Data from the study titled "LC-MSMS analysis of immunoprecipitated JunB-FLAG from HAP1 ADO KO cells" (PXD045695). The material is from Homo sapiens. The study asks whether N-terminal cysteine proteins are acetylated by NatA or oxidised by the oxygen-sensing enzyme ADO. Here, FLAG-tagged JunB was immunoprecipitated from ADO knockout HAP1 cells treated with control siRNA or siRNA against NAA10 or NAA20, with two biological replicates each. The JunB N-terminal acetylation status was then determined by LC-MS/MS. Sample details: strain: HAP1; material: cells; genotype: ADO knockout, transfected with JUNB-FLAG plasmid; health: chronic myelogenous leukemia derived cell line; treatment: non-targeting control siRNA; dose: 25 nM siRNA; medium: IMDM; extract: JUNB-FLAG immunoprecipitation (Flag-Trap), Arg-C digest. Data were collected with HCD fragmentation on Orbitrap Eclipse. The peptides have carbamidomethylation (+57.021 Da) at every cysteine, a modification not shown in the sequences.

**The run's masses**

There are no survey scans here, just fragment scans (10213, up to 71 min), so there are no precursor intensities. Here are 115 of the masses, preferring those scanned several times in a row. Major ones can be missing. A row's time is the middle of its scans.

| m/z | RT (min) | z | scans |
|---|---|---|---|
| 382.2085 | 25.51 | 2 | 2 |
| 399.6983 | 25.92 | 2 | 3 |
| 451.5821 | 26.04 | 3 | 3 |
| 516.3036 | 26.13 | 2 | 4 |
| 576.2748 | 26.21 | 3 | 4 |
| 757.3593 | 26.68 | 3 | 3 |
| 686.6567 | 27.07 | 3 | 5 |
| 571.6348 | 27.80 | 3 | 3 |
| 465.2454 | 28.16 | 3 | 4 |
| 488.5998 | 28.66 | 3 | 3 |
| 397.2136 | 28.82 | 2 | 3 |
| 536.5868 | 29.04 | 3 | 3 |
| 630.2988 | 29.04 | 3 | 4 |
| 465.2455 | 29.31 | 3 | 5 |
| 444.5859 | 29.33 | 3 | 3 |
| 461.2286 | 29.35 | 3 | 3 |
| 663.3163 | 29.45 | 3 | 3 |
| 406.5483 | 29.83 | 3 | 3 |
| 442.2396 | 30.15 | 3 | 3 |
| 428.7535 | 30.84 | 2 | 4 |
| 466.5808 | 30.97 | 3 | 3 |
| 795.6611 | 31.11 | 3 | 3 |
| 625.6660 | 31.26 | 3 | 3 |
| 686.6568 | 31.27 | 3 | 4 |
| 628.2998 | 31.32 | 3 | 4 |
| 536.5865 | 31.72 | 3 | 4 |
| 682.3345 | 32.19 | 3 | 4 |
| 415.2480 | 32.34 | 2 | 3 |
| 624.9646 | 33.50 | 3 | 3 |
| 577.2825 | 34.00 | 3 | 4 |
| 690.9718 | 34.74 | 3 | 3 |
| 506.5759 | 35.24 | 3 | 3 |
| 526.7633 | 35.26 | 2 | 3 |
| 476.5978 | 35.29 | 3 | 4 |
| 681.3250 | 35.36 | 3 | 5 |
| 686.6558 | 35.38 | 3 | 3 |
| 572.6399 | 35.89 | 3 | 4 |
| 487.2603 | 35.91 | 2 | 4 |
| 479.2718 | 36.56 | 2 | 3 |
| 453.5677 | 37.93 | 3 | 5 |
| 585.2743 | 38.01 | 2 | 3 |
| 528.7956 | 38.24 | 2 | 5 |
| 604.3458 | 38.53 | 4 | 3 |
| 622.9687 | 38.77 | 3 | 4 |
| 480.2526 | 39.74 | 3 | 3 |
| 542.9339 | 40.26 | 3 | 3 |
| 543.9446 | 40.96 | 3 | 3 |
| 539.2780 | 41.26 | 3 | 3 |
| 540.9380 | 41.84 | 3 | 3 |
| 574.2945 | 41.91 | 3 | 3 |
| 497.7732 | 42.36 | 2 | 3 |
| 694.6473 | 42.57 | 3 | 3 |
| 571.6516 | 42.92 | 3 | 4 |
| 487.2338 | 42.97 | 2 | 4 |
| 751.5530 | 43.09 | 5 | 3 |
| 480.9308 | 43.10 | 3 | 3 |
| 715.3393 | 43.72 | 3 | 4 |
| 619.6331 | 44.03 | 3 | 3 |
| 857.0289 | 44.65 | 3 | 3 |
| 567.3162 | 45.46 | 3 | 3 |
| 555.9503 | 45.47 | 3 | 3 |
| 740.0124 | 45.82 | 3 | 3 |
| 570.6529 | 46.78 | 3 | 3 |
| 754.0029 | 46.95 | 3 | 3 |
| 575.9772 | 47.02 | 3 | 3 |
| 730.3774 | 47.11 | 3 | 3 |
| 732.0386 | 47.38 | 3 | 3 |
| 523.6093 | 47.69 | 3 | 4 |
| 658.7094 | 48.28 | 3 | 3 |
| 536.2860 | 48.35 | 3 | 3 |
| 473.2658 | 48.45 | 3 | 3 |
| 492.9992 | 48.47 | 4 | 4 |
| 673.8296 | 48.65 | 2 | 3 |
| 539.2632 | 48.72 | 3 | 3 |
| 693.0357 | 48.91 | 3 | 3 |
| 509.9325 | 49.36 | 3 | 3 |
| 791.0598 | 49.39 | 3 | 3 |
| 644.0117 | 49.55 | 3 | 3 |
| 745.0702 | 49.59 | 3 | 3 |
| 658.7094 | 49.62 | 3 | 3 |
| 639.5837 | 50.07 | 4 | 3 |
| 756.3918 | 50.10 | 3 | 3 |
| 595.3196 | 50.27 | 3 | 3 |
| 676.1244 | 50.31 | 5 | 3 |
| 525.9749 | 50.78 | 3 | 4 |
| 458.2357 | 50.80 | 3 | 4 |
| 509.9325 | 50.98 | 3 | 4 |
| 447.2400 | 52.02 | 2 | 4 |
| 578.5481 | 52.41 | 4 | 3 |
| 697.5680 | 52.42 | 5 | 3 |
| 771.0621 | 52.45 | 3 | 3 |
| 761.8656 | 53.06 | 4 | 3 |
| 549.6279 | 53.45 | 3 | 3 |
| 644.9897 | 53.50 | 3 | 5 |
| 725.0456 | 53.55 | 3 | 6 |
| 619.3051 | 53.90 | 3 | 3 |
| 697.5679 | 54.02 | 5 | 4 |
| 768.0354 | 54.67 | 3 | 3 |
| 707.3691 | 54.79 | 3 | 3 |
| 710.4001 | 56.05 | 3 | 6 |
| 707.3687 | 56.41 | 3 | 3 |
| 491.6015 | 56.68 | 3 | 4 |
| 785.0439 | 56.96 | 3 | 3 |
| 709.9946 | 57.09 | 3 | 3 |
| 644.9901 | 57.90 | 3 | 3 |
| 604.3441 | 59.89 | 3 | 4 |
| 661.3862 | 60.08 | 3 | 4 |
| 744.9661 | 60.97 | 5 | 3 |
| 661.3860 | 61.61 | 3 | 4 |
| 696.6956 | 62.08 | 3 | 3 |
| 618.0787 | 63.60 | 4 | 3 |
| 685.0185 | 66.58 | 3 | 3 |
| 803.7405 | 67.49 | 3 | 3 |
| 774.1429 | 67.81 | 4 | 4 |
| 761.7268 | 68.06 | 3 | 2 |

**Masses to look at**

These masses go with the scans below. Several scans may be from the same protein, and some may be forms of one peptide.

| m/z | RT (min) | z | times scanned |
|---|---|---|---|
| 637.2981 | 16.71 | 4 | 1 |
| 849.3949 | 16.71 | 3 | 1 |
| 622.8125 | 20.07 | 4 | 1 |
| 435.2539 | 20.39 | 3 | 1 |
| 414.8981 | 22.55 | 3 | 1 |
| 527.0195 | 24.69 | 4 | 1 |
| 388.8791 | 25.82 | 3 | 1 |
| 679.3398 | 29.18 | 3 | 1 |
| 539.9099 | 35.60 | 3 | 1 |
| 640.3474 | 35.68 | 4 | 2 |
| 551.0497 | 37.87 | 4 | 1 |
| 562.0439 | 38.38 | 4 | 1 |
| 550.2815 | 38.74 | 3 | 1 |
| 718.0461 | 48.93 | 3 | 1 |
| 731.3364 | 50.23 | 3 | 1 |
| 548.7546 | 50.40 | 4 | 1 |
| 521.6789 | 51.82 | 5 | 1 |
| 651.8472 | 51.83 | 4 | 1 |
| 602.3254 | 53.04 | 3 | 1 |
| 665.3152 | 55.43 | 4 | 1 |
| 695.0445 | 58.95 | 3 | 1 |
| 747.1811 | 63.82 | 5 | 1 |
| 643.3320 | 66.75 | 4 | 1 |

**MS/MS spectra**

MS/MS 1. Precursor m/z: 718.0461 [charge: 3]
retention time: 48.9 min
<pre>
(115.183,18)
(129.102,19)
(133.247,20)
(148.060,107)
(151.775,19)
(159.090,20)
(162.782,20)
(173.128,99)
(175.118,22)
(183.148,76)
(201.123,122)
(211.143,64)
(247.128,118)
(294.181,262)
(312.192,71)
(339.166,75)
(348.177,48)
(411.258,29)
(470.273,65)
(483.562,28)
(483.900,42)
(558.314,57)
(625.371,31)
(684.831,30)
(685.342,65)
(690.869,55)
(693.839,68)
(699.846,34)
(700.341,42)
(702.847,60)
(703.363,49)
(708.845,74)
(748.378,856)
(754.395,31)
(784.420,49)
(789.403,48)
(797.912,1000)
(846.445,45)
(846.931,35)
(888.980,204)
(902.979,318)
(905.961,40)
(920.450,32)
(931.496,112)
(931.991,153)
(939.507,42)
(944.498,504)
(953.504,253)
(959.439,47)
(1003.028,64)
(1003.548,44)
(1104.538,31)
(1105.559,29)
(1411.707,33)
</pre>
Matched peaks: y1 +E at 148.060 | y2 +V at 247.128 | y3 +T at 348.177 | y5 +PI at 558.314 | b7 at 784.420 | b12^2+ at 690.869 | b13^2+ +D at 748.378 | b14^2+ +V at 797.912 | b15^2+ +P at 846.445 | b16^2+ +I at 902.979 | b17^2+ +T at 953.504 | b18^2+ +V at 1003.028 | y7-H2O at 754.395 | b14-NH3^2+ at 789.403 | b17-H2O^2+ at 944.498 | int TV-CO at 173.128 | int PI-CO at 183.148 | int TV at 201.123 | int PI at 211.143 | int PIT-H2O at 294.181 | int PIT at 312.192 | int VPIT at 411.258
Sequence: RELQSAVPRDVEDVPITVE [probable]

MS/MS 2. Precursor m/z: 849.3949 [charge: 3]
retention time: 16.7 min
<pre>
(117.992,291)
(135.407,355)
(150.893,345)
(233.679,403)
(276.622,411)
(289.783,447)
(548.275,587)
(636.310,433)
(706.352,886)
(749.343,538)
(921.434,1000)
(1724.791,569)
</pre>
Matched peaks: y6 at 548.275 | y8 +AS at 706.352 | y10 +SQ at 921.434 | b14^2+ at 749.343
Sequence: KVKHLDGEEDGSSDQSQASGTTGGR [uncertain]

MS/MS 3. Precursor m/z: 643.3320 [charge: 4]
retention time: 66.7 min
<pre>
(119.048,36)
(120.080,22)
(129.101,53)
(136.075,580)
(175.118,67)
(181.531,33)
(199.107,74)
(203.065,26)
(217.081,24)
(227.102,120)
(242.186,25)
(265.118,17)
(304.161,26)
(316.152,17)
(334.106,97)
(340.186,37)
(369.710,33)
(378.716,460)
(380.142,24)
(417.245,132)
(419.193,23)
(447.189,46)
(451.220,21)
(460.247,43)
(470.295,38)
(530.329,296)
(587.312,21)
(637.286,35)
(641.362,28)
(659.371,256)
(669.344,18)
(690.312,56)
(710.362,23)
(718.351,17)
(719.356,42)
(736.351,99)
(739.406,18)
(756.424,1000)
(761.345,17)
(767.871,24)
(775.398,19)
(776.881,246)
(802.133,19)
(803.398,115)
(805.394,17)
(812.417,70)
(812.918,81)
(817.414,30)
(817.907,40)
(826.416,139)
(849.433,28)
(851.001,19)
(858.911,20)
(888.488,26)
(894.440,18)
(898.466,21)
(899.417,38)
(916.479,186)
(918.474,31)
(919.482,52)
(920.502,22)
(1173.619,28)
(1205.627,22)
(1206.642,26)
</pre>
Matched peaks: y1 +R at 175.118 | y2 +E at 304.161 | y3 +I at 417.245 | y4 +I at 530.329 | y5 +E at 659.371 | y6 +P at 756.424 | y6^2+ at 378.716 | y7 +Y at 919.482 | y7^2+ at 460.247 | b2 +SD at 203.065 | b3 +M at 334.106 | b4 +L at 447.189 | b6 +KD at 690.312 | b7 +I at 803.398 | b8 +I at 916.479 | b10 +KE at 1173.619 | b10^2+ at 587.312 | b13^2+ +YTD at 776.881 | b14^2+ +V at 826.416 | y5-H2O at 641.362 | y6-H2O^2+ at 369.710 | b8-H2O at 898.466 | b12-H2O^2+ at 710.362 | b13-H2O^2+ at 767.871 | b14-H2O^2+ at 817.414 | b14-NH3^2+ at 817.907 | a4 at 419.193 | a7 at 775.398 | a8 at 888.488 | int PE-CO at 199.107 | int TD at 217.081 | int PE at 227.102 | int LK at 242.186 | int YT at 265.118 | int TDV at 316.152 | int PEI at 340.186 | int YTD at 380.142 | int LKDI at 470.295 | imm. Y at 136.075
Sequence: SDMLKDIIKEYTDVYPEIIER [secure]

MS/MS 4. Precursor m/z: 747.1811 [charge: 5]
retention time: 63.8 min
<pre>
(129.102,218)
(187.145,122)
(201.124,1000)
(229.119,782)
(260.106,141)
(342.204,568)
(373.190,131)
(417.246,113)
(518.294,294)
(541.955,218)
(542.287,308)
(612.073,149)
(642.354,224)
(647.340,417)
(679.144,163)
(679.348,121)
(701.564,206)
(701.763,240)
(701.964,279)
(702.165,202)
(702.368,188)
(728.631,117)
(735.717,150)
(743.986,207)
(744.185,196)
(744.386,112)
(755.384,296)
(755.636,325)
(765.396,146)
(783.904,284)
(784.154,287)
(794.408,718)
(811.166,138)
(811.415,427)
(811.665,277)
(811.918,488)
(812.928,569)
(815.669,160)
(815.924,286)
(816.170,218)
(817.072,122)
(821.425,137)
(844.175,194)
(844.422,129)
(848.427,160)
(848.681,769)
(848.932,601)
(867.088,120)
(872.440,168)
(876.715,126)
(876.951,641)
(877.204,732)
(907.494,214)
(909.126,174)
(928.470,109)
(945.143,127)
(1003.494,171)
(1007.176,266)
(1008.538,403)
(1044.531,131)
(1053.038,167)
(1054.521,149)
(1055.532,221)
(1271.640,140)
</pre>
Matched peaks: y3 +IER at 417.246 | y4 +T at 518.294 | y5 +E at 647.340 | y6 +F at 794.408 | y7 +L at 907.494 | y8 +T at 1008.538 | y10^2+ +FK at 642.354 | y13^3+ +PQD at 541.955 | y16^2+ +NMH at 1003.494 | y17^2+ +V at 1053.038 | y17^3+ at 702.368 | y23^3+ at 945.143 | y26^3+ +IGK at 1044.531 | y29^5+ +LMQ at 701.564 | b2 +DI at 229.119 | b3 +L at 342.204 | b11 at 1271.640 | b21^3+ at 817.072 | y12-NH3^2+ at 755.384 | y14-NH3^2+ at 872.440 | a2 at 201.124 | int LMQ at 373.190 | y13^3+ M+1 at 542.287 | y29^5+ M+1 at 701.763 | y29^5+ M+2 at 701.964 | y29^5+ M+3 at 702.165
Sequence: DILMQIGKQEDEKVVNMHPQDFKTLFETIER [secure]

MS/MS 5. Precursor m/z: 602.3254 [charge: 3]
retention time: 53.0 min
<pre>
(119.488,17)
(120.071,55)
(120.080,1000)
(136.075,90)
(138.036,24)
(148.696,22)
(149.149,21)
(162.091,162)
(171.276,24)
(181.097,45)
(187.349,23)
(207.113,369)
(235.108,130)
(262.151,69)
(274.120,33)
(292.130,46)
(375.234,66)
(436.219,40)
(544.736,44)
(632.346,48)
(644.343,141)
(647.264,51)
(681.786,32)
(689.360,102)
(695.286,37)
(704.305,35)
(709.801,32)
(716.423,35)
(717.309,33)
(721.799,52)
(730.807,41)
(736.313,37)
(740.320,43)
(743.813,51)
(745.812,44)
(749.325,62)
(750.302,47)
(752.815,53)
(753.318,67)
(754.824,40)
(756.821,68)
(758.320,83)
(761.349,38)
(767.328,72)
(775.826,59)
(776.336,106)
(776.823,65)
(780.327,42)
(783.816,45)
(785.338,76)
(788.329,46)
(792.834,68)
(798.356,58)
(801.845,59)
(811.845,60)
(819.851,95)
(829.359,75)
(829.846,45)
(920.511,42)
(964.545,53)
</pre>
Matched peaks: y2 +SR at 262.151 | y4 +SS at 436.219 | y6 +PV at 632.346 | y7 +G at 689.360 | y12^2+ at 644.343 | b2 +YQ at 292.130 | b2-H2O at 274.120 | imm. Y at 136.075
Sequence: YQLLPKMEIGPVSSSR [probable]

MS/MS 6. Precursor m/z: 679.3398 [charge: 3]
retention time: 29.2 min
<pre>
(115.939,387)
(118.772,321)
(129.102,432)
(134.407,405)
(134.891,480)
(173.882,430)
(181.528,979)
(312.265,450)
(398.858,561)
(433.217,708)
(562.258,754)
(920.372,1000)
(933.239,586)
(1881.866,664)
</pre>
Matched peaks: y4 at 433.217 | y5 +E at 562.258 | y8 +DQD at 920.372
Sequence: AKLKAIEQSFDQDESGNR [uncertain]

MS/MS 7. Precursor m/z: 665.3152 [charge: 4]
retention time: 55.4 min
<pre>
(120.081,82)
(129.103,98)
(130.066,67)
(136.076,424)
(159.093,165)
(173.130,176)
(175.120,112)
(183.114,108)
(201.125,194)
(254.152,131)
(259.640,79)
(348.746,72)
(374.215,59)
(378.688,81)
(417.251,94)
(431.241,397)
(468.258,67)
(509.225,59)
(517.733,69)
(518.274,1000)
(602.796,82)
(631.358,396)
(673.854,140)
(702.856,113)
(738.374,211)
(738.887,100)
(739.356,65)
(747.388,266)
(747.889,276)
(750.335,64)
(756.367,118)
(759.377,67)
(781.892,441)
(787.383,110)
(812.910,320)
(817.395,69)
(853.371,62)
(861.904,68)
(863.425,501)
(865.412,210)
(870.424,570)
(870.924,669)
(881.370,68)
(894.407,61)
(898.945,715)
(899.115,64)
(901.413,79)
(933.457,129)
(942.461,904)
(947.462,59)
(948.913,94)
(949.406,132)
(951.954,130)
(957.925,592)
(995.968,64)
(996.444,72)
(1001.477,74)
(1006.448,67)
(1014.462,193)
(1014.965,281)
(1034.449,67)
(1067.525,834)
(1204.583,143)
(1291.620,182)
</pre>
Matched peaks: y1 +R at 175.120 | y3 +AQ at 374.215 | y4 +G at 431.241 | y5 +S at 518.274 | y5^2+ at 259.640 | y6 +L at 631.358 | y12^2+ at 673.854 | y13^2+ +F at 747.388 | y14^2+ +M at 812.910 | y15^2+ +D at 870.424 | y16^2+ +Y at 951.954 | b4 at 468.258 | b7 +SNS at 756.367 | b7^2+ at 378.688 | b9^2+ +YD at 517.733 | b16^2+ at 957.925 | b17^2+ +I at 1014.462 | y13-H2O^2+ at 738.374 | y15-NH3^2+ at 861.904 | b9-NH3^2+ at 509.225 | b16-H2O^2+ at 948.913 | b16-NH3^2+ at 949.406 | int LS-CO at 173.130 | int LS-H2O at 183.114 | int LS at 201.125 | imm. F at 120.081 | imm. Y at 136.076 | y13^2+ M+1 at 747.889 | y15^2+ M+1 at 870.924 | b17^2+ M+1 at 1014.965
Sequence: NPKQSNSYDMFMRGEEILSGAQR [secure]

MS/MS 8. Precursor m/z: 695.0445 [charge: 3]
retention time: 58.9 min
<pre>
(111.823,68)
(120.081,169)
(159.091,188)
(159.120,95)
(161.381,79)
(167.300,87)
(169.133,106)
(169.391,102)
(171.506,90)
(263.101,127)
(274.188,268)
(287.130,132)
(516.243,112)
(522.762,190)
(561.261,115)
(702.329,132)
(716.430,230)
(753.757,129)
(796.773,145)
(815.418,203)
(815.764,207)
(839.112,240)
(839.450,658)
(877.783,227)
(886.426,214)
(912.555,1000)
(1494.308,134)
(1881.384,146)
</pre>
Matched peaks: y2 +VR at 274.188 | y6 at 716.430 | y8 +PV at 912.555 | b8 at 886.426 | b15-NH3^2+ at 839.450 | imm. W at 159.091
Sequence: IQEKTGNDWVPVTIIDVR [uncertain]

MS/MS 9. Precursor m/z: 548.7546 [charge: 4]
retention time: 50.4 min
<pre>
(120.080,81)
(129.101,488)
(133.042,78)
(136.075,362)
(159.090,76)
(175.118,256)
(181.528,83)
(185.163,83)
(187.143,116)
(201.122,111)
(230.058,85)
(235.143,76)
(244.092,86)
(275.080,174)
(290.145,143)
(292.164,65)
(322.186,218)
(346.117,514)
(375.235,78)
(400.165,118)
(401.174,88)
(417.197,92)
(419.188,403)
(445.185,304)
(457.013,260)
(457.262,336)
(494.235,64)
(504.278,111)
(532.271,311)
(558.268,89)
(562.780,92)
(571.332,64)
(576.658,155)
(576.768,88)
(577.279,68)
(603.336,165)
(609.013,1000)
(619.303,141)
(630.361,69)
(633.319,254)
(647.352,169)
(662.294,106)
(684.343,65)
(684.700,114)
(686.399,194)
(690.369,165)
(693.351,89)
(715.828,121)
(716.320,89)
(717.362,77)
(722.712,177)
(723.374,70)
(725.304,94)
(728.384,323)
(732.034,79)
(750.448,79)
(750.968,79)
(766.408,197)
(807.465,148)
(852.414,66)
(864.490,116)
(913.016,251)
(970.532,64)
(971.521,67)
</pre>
Matched peaks: y1 +R at 175.118 | y2 +D at 290.145 | y3 +E at 419.188 | y4 +L at 532.271 | y5 +T at 633.319 | y9^2+ at 577.279 | b6 at 725.304 | b9^2+ +KWL at 576.768 | b11^2+ +YD at 715.828 | y3-H2O at 401.174 | imm. C(cam) at 133.042 | imm. Y at 136.075 | imm. W at 159.090
Sequence: SKDCAYKWLYDETLEDR [secure]
Another precursor seems to contribute: CNAVINEDPNNKLIRELKDEVTR [z=5] - b2 at 275.080 | b3 at 346.117 | y3 at 375.235 | b4 at 445.185 | y4 at 504.278 | b5 at 558.268 | y5 at 619.303

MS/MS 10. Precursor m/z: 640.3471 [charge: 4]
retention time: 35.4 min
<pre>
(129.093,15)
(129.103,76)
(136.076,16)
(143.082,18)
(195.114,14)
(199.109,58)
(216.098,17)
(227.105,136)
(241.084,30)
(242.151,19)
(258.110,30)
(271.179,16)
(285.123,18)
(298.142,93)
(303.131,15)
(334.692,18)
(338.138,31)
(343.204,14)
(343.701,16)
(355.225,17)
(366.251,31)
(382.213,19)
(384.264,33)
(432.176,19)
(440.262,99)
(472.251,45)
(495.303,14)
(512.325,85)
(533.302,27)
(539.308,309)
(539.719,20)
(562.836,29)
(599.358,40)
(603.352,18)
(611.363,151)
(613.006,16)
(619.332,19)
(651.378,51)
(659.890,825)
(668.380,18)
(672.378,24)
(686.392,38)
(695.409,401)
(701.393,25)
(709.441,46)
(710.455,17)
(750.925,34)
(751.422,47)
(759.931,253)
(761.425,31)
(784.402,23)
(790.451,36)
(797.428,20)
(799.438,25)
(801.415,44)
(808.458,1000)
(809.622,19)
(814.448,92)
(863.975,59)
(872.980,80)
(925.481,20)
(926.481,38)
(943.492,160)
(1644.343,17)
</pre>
Matched peaks: y10^2+ at 562.836 | y11^2+ +P at 611.363 | y12^2+ +P at 659.890 | y12^3+ at 440.262 | y13^2+ +A at 695.409 | y14^2+ +E at 759.931 | y15^2+ +P at 808.458 | y15^3+ at 539.308 | y16^2+ +E at 872.980 | b2 +AA at 143.082 | b3 +K at 271.179 | b4 +L at 384.264 | b5 +Q at 512.325 | b6 +S at 599.358 | b7 +S at 686.392 | b7^2+ at 343.701 | b8 +Q at 814.448 | b9 +E at 943.492 | b9^2+ at 472.251 | y12-NH3^2+ at 651.378 | y14-H2O^2+ at 750.925 | y14-NH3^2+ at 751.422 | y16-H2O^2+ at 863.975 | b4-H2O at 366.251 | b7-H2O at 668.380 | b7-H2O^2+ at 334.692 | b8-NH3 at 797.428 | b9-H2O at 925.481 | int PP at 195.114 | int EP-CO at 199.109 | int EP at 227.105 | int LQ at 242.151 | int QE at 258.110 | int QSS-H2O at 285.123 | int PEA at 298.142 | int QSS at 303.131 | int SSQE at 432.176
Sequence: AAKLQSSQEPEAPPPRDVALLQGR [secure]

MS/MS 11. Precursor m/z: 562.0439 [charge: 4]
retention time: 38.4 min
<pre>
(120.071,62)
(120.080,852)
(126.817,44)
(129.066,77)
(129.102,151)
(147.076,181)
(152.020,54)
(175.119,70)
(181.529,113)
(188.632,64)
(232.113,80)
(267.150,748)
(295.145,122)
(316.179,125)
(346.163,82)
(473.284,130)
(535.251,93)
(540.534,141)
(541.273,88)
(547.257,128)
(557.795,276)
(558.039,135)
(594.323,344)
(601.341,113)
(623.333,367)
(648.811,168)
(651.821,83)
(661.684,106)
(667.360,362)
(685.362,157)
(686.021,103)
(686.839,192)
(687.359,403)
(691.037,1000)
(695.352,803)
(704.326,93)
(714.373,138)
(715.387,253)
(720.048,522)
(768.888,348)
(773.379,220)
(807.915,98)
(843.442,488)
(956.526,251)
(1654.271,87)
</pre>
Matched peaks: y1 +R at 175.119 | y5^2+ at 316.179 | y10^2+ at 623.333 | y11^2+ +Q at 687.359 | y16^3+ at 667.360 | y17^3+ +A at 691.037 | y18^3+ +S at 720.048 | b7 at 773.379 | b14^2+ at 807.915 | b15^2+ +A at 843.442 | a2 at 147.076 | prec-NH3^4+ at 557.795
Sequence: SSALREEVQSLREEAEKQR [secure]

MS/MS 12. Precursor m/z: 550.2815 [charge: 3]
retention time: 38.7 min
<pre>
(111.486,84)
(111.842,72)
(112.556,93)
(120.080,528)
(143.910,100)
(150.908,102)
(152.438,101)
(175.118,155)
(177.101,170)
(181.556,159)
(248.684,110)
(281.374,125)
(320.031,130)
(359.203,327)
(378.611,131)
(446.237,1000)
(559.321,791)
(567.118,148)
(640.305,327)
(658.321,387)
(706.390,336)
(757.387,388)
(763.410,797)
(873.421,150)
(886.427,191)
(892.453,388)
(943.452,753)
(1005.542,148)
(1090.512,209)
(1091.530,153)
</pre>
Matched peaks: y1 +R at 175.118 | y3 +PS at 359.203 | y4 +S at 446.237 | y5 +L at 559.321 | y6 +F at 706.390 | y7 +G at 763.410 | y8 +E at 892.453 | b6 at 658.321 | b7 +V at 757.387 | b8 +E at 886.427 | b9 +G at 943.452 | b10 +F at 1090.512 | b6-H2O at 640.305 | imm. F at 120.080
Sequence: TPRSESVEGFLSPSR [secure]

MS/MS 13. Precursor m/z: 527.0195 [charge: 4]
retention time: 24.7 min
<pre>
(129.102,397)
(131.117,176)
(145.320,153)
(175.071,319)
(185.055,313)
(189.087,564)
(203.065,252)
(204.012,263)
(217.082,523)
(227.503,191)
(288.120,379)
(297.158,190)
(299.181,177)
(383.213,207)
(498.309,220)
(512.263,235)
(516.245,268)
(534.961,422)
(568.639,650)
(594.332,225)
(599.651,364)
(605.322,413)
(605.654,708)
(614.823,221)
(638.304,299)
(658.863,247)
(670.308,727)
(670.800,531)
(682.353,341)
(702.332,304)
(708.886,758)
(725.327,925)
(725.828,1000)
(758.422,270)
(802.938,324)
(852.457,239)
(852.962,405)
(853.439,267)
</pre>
Matched peaks: y10^2+ at 594.332 | y12^2+ +TQ at 708.886 | y13^2+ +V at 758.422 | y14^3+ +S at 534.961 | y15^2+ +T at 852.457 | y15^3+ at 568.639 | b2 +DS at 203.065 | b2-H2O at 185.055 | a2 at 175.071 | y15^2+ M+1 at 852.962
Sequence: DSAQTSVTQAQREKAELSR [probable]

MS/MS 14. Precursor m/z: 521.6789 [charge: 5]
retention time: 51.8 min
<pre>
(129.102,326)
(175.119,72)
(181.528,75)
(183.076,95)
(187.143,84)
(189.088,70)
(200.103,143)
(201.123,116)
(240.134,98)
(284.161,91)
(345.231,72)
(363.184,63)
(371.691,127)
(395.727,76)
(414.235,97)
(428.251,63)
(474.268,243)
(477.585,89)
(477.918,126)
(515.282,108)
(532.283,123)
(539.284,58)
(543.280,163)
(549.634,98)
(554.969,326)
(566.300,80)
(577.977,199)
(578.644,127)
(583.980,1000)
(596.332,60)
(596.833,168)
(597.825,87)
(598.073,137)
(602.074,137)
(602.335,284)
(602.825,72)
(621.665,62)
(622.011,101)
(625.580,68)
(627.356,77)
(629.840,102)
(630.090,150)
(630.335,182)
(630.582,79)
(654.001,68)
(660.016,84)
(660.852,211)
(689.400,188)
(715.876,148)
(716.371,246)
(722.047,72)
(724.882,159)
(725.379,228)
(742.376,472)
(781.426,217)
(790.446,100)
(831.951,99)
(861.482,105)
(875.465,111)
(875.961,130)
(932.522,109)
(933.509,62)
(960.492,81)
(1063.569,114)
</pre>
Matched peaks: y1 +R at 175.119 | y3 +VA at 345.231 | y4 +E at 474.268 | y6 +SK at 689.400 | y7 +T at 790.446 | y7^2+ at 395.727 | y8 +A at 861.482 | y9 +A at 932.522 | y10 +M at 1063.569 | y10^2+ at 532.283 | y11^2+ +K at 596.332 | y12^2+ +E at 660.852 | y13^2+ +Q at 724.882 | y14^2+ +L at 781.426 | y15^2+ +T at 831.951 | y15^3+ at 554.969 | y16^2+ +S at 875.465 | y16^3+ at 583.980 | y18^3+ +DL at 660.016 | y20^3+ +AD at 722.047 | b2 +AQ at 200.103 | b6 at 627.356 | b7 +D at 742.376 | b7^2+ at 371.691 | y13-H2O^2+ at 715.876 | y13-NH3^2+ at 716.371 | b2-NH3 at 183.076 | b7-NH3^2+ at 363.184 | int ST at 189.088 | int LS at 201.123 | int KLAD at 428.251 | y13^2+ M+1 at 725.379 | y16^2+ M+1 at 875.961
Sequence: AQKLADDLSTLQEKMAATSKEVAR [secure]

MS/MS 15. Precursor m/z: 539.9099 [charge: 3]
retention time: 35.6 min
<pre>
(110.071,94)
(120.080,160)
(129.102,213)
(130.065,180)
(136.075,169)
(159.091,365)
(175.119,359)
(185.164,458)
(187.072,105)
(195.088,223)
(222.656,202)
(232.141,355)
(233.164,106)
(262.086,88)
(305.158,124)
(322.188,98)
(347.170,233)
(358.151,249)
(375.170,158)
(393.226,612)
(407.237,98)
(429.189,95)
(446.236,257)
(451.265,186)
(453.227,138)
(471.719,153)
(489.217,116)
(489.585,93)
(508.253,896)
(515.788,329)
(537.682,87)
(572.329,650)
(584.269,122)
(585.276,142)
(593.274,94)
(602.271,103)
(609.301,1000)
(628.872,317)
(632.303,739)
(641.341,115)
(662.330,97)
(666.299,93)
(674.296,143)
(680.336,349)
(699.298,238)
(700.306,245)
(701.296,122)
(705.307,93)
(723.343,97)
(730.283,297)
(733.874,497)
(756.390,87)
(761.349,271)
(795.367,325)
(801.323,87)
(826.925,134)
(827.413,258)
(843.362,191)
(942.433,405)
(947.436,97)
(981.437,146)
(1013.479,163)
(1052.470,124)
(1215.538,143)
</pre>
Matched peaks: y1 +R at 175.119 | y3 +FM at 453.227 | y4 +M at 584.269 | y5 +D at 699.298 | b3-H2O at 322.188 | imm. F at 120.080 | imm. Y at 136.075
Sequence: NPKQSNSYDMFMR [probable]

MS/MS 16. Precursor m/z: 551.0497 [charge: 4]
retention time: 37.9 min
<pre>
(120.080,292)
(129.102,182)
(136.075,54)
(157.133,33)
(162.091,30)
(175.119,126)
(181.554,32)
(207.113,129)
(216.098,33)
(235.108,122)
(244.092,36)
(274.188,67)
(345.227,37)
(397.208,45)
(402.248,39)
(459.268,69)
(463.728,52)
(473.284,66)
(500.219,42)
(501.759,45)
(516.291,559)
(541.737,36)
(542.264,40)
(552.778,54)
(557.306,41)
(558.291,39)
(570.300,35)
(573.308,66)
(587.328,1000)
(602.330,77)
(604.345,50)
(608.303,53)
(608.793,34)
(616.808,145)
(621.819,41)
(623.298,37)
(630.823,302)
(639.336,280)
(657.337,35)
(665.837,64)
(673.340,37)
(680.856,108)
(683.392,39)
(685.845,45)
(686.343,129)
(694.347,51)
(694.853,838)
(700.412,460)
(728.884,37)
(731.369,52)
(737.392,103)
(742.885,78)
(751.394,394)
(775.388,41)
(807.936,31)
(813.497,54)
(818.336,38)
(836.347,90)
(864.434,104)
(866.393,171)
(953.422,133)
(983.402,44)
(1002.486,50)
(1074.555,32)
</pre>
Matched peaks: y1 +R at 175.119 | y2 +V at 274.188 | y3 +A at 345.227 | y4 +N at 459.268 | y5 +G at 516.291 | y6 +A at 587.328 | y7 +L at 700.412 | y8 +I at 813.497 | b9 at 864.434 | b12^2+ +PLA at 573.308 | b13^2+ +D at 630.823 | b14^2+ +Q at 694.853 | b15^2+ +I at 751.394 | b16^2+ +L at 807.936 | y6-NH3 at 570.300 | y7-NH3 at 683.392 | b8-H2O at 775.388 | b13-H2O^2+ at 621.819 | b14-H2O^2+ at 685.845 | b14-NH3^2+ at 686.343 | b15-NH3^2+ at 742.885 | a2 at 129.102 | int DQ-CO at 216.098 | int DQ at 244.092 | int PLAD at 397.208
Sequence: GVGGQEKHAPLADQILAGNAVR [secure]
Another precursor seems to contribute: KTFNIKNDFTEEEEAQVR [z=4] - y3 at 402.248 | y4 at 473.284 | y5 at 602.330 | b5 at 604.345 | y6 at 731.369

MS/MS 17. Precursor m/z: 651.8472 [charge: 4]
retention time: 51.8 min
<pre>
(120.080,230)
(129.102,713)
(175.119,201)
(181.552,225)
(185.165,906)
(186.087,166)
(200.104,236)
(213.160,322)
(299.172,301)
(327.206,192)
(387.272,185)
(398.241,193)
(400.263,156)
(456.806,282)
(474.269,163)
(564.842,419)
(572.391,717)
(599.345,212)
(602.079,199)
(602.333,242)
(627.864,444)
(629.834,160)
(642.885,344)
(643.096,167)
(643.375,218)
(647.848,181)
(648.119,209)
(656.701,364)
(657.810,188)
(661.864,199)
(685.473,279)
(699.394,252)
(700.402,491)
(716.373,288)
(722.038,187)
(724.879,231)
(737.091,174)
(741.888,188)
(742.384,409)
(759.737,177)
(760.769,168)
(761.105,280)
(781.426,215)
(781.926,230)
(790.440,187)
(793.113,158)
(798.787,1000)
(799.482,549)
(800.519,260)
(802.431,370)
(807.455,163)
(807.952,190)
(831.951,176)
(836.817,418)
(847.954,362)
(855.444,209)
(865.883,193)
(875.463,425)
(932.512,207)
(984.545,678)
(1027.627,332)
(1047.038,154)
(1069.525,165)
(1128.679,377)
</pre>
Same neutral mass as scan 14, in a different charge state and at about the same time. Shared peaks include scan 14's y4, y7, y9, y13^2+, y14^2+, y15^2+, y16^2+ and y20^3+.
Matched peaks: y1 +R at 175.119 | y4 +EVA at 474.269 | y7 +TSK at 790.440 | y9 +AA at 932.512 | y13^2+ at 724.879 | y14^2+ +L at 781.426 | y15^2+ +T at 831.951 | y16^2+ +S at 875.463 | y19^2+ +DDL at 1047.038 | y20^3+ +A at 722.038 | y21^3+ +L at 759.737 | y22^3+ +K at 802.431 | y22^4+ at 602.079 | b2 +AQ at 200.104 | b7 at 742.384 | b8 +L at 855.444 | y13-NH3^2+ at 716.373 | y22^4+ M+1 at 602.333 | y14^2+ M+1 at 781.926
Sequence: AQKLADDLSTLQEKMAATSKEVAR [secure]

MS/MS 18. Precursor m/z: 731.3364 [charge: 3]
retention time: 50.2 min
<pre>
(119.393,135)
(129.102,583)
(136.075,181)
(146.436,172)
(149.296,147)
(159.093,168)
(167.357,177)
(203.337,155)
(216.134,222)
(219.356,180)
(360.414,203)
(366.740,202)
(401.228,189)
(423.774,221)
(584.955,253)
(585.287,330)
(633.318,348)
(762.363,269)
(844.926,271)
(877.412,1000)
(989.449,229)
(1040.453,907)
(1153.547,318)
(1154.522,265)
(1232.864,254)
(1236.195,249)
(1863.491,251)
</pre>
Matched peaks: y5 at 633.318 | y6 +E at 762.363 | y8 +YD at 1040.453 | y9 +L at 1153.547 | b2 +SK at 216.134 | imm. Y at 136.075 | imm. W at 159.093
Sequence: SKDCAYKWLYDETLEDR [probable]

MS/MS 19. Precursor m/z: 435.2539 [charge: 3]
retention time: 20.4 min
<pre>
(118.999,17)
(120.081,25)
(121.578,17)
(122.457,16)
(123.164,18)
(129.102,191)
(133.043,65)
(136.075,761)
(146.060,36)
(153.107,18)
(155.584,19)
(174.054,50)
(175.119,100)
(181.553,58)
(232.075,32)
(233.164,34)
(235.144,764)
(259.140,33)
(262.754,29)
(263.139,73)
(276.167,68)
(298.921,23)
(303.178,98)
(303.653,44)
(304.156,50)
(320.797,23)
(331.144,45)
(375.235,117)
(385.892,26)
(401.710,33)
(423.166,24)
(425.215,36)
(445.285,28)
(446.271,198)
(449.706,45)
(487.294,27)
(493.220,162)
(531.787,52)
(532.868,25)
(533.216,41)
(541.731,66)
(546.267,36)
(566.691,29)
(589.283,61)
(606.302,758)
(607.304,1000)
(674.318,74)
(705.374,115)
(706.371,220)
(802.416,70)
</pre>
Matched peaks: y1 +R at 175.119 | y2 +Q at 303.178 | y4 +QD at 546.267 | y5 +Q at 674.318 | y6 +K at 802.416 | y6^2+ at 401.710 | y8^2+ +FL at 531.787 | imm. F at 120.081
Sequence: LKFLKQQDQR [probable]
Another precursor seems to contribute: YVCAVTR [z=2] - b2 at 263.139 | y2 at 276.167 | y3 at 375.235 | b3 at 423.166 | y4 at 446.271 | y5 at 606.302 | y6 at 705.374

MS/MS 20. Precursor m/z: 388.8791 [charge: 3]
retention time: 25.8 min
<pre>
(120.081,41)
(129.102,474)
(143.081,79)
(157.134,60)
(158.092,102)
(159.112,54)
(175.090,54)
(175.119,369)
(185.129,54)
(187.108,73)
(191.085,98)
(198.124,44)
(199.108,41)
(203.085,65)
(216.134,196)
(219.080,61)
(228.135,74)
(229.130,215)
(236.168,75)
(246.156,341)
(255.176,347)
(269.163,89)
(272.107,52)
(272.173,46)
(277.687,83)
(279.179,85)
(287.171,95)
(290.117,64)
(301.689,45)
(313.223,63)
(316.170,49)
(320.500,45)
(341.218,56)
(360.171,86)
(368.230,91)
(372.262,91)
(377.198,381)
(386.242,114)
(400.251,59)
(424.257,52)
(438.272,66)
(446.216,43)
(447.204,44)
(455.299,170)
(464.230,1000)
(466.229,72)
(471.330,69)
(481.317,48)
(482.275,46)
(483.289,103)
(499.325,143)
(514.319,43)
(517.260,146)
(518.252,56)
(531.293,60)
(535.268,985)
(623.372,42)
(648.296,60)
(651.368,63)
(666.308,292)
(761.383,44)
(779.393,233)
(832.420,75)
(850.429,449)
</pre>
Matched peaks: y1 +R at 175.119 | y2 +A at 246.156 | y3 +M at 377.198 | y4 +S at 464.230 | y5 +A at 535.268 | y6 +M at 666.308 | y7 +L at 779.393 | y8 +A at 850.429 | b2 +VS at 187.108 | b4 +KA at 386.242 | b5 +L at 499.325 | y1-NH3 at 158.092 | y2-NH3 at 229.130 | y3-NH3 at 360.171 | y4-H2O at 446.216 | y4-NH3 at 447.204 | y5-H2O at 517.260 | y6-H2O at 648.296 | y7-H2O at 761.383 | y8-H2O at 832.420 | b4-H2O at 368.230 | b5-H2O at 481.317 | a2 at 159.112 | a5 at 471.330 | int AL-CO at 157.134 | int MA-CO at 175.090 | int AL at 185.129 | int SM-CO at 191.085 | int SK-H2O at 198.124 | int MA at 203.085 | int SK at 216.134 | int SM at 219.080 | int SKA-H2O at 269.163 | int MAS-H2O at 272.107 | int SKA at 287.171 | int MAS at 290.117 | int KAL at 313.223 | int ALM at 316.170
Sequence: VSKALMASMAR [secure]

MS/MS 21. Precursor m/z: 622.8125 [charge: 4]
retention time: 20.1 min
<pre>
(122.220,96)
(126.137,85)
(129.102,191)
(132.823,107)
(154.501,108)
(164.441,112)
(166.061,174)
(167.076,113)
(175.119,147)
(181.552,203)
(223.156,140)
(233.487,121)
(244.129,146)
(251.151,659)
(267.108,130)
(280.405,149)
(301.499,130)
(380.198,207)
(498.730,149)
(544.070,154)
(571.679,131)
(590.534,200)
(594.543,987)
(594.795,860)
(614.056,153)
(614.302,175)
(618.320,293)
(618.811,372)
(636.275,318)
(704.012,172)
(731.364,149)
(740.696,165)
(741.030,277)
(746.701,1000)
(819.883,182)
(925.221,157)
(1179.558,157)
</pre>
Matched peaks: y1 +R at 175.119 | y5 at 636.275 | y10^2+ at 618.320 | y13^2+ +CQD at 819.883 | y18^3+ at 746.701 | y19^4+ +H at 594.543 | b2 +LH at 251.151 | b3 +E at 380.198 | y12-NH3^2+ at 731.364 | y19-NH3^2+ at 1179.558 | a2 at 223.156 | y19^4+ M+1 at 594.795
Sequence: LHETLKQCQDLKTEKSQMDR [probable]

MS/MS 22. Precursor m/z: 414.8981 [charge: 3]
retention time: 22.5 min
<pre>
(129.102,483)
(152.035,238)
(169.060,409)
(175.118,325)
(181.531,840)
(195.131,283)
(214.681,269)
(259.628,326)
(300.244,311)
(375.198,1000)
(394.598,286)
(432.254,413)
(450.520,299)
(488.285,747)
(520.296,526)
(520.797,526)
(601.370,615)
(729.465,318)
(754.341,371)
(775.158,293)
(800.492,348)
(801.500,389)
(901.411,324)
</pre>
Matched peaks: y1 +R at 175.118 | y3 +AE at 375.198 | y4 +L at 488.285 | y5 +L at 601.370 | y6 +K at 729.465 | y7 +A at 800.492 | y9-H2O^2+ at 520.296 | y9-NH3^2+ at 520.797 | b2-NH3 at 169.060
Sequence: GQQEAKLLAER [secure]

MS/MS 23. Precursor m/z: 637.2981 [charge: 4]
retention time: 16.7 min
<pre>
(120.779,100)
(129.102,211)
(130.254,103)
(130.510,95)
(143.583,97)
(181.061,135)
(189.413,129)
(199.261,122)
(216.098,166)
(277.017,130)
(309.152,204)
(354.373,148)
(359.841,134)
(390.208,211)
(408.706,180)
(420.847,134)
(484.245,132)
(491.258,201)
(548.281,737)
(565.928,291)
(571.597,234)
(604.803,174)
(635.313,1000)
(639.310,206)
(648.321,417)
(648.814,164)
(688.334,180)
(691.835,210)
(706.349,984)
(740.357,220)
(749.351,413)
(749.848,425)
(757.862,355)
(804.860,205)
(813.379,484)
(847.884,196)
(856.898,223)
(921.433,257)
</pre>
Matched peaks: y4 at 390.208 | y5 +T at 491.258 | y6 +G at 548.281 | y7 +S at 635.313 | y8 +A at 706.349 | y10 +SQ at 921.433 | b11^2+ at 604.803 | b12^2+ +S at 648.321 | b13^2+ +S at 691.835 | b14^2+ +D at 749.351 | b15^2+ +Q at 813.379 | b16^2+ +S at 856.898 | b16^3+ at 571.597 | y7-H2O^2+ at 309.152 | y8-H2O at 688.334 | y9-H2O^2+ at 408.706 | b12-H2O^2+ at 639.310 | b14-H2O^2+ at 740.357 | b15-NH3^2+ at 804.860 | b16-H2O^2+ at 847.884 | int QS at 216.098 | b14^2+ M+1 at 749.848
Sequence: KVKHLDGEEDGSSDQSQASGTTGGR [probable]

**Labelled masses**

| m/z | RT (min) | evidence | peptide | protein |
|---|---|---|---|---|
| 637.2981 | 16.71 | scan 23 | KVKHLDGEEDGSSDQSQASGTTGGR | MAGED2 |
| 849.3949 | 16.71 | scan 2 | KVKHLDGEEDGSSDQSQASGTTGGR (uncertain) | MAGED2, if the peptide is right |
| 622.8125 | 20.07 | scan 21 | LHETLKQCQDLKTEKSQMDR | NUMA1 |
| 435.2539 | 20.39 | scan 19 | LKFLKQQDQR | TP53BP2 |
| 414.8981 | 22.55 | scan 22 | GQQEAKLLAER | NUMA1 |
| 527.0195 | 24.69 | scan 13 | DSAQTSVTQAQREKAELSR | NUMA1 |
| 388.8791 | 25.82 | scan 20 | VSKALMASMAR | MAGED2 |
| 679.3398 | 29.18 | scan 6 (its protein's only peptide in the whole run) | AKLKAIEQSFDQDESGNR (uncertain) | STX2, if the peptide is right (rests on one peptide) |
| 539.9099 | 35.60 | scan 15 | NPKQSNSYDMFMR | DARS1 |
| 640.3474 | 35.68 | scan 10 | AAKLQSSQEPEAPPPRDVALLQGR | MAGED2 |
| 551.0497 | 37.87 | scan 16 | GVGGQEKHAPLADQILAGNAVR | BYSL |
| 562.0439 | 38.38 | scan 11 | SSALREEVQSLREEAEKQR | NUMA1 |
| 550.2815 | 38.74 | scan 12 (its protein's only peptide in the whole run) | TPRSESVEGFLSPSR | CAMSAP2 (rests on one peptide) |
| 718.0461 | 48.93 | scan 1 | RELQSAVPRDVEDVPITVE | BYSL |
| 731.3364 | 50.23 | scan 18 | SKDCAYKWLYDETLEDR | TFB2M |
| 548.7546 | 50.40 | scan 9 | SKDCAYKWLYDETLEDR | TFB2M |
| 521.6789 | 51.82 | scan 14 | AQKLADDLSTLQEKMAATSKEVAR | NUMA1 |
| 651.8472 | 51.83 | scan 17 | AQKLADDLSTLQEKMAATSKEVAR | NUMA1 |
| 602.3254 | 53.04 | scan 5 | YQLLPKMEIGPVSSSR | ELP4 |
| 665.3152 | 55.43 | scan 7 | NPKQSNSYDMFMRGEEILSGAQR | DARS1 |
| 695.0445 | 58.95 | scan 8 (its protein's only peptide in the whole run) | IQEKTGNDWVPVTIIDVR (uncertain) | N4BP2L2, if the peptide is right (rests on one peptide) |
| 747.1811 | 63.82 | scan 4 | DILMQIGKQEDEKVVNMHPQDFKTLFETIER | TFB2M |
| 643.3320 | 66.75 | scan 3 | SDMLKDIIKEYTDVYPEIIER | MAGED2 |

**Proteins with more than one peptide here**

- Scans 1 and 16: 2 peptides of Bystin (BYSL, Q13895). These scans cover residues 9-30 and 419-437 of its 437 residues.
- Scans 3, 10, 20 and 23: 4 peptides of Melanoma-associated antigen D2 (MAGED2, Q9UNF1). These scans cover residues 179-203, 205-215, 259-282 and 303-323 of its 606 residues. Scan 2 may belong here too.
- Scans 4, 9 and 18: 2 peptides of Dimethyladenosine transferase 2, mitochondrial (TFB2M, Q9H5Q4). These scans cover residues 349-396 of its 396 residues.
- Scans 7 and 15: 2 peptides of Aspartate--tRNA ligase, cytoplasmic (DARS1, P14868). These scans cover residues 409-431 of its 501 residues.
- Scans 11, 13, 14, 17, 21 and 22: 5 peptides of Nuclear mitotic apparatus protein 1 (NUMA1, Q14980). These scans cover residues 292-311, 444-454, 632-650, 895-918 and 1287-1305 of its 2115 residues.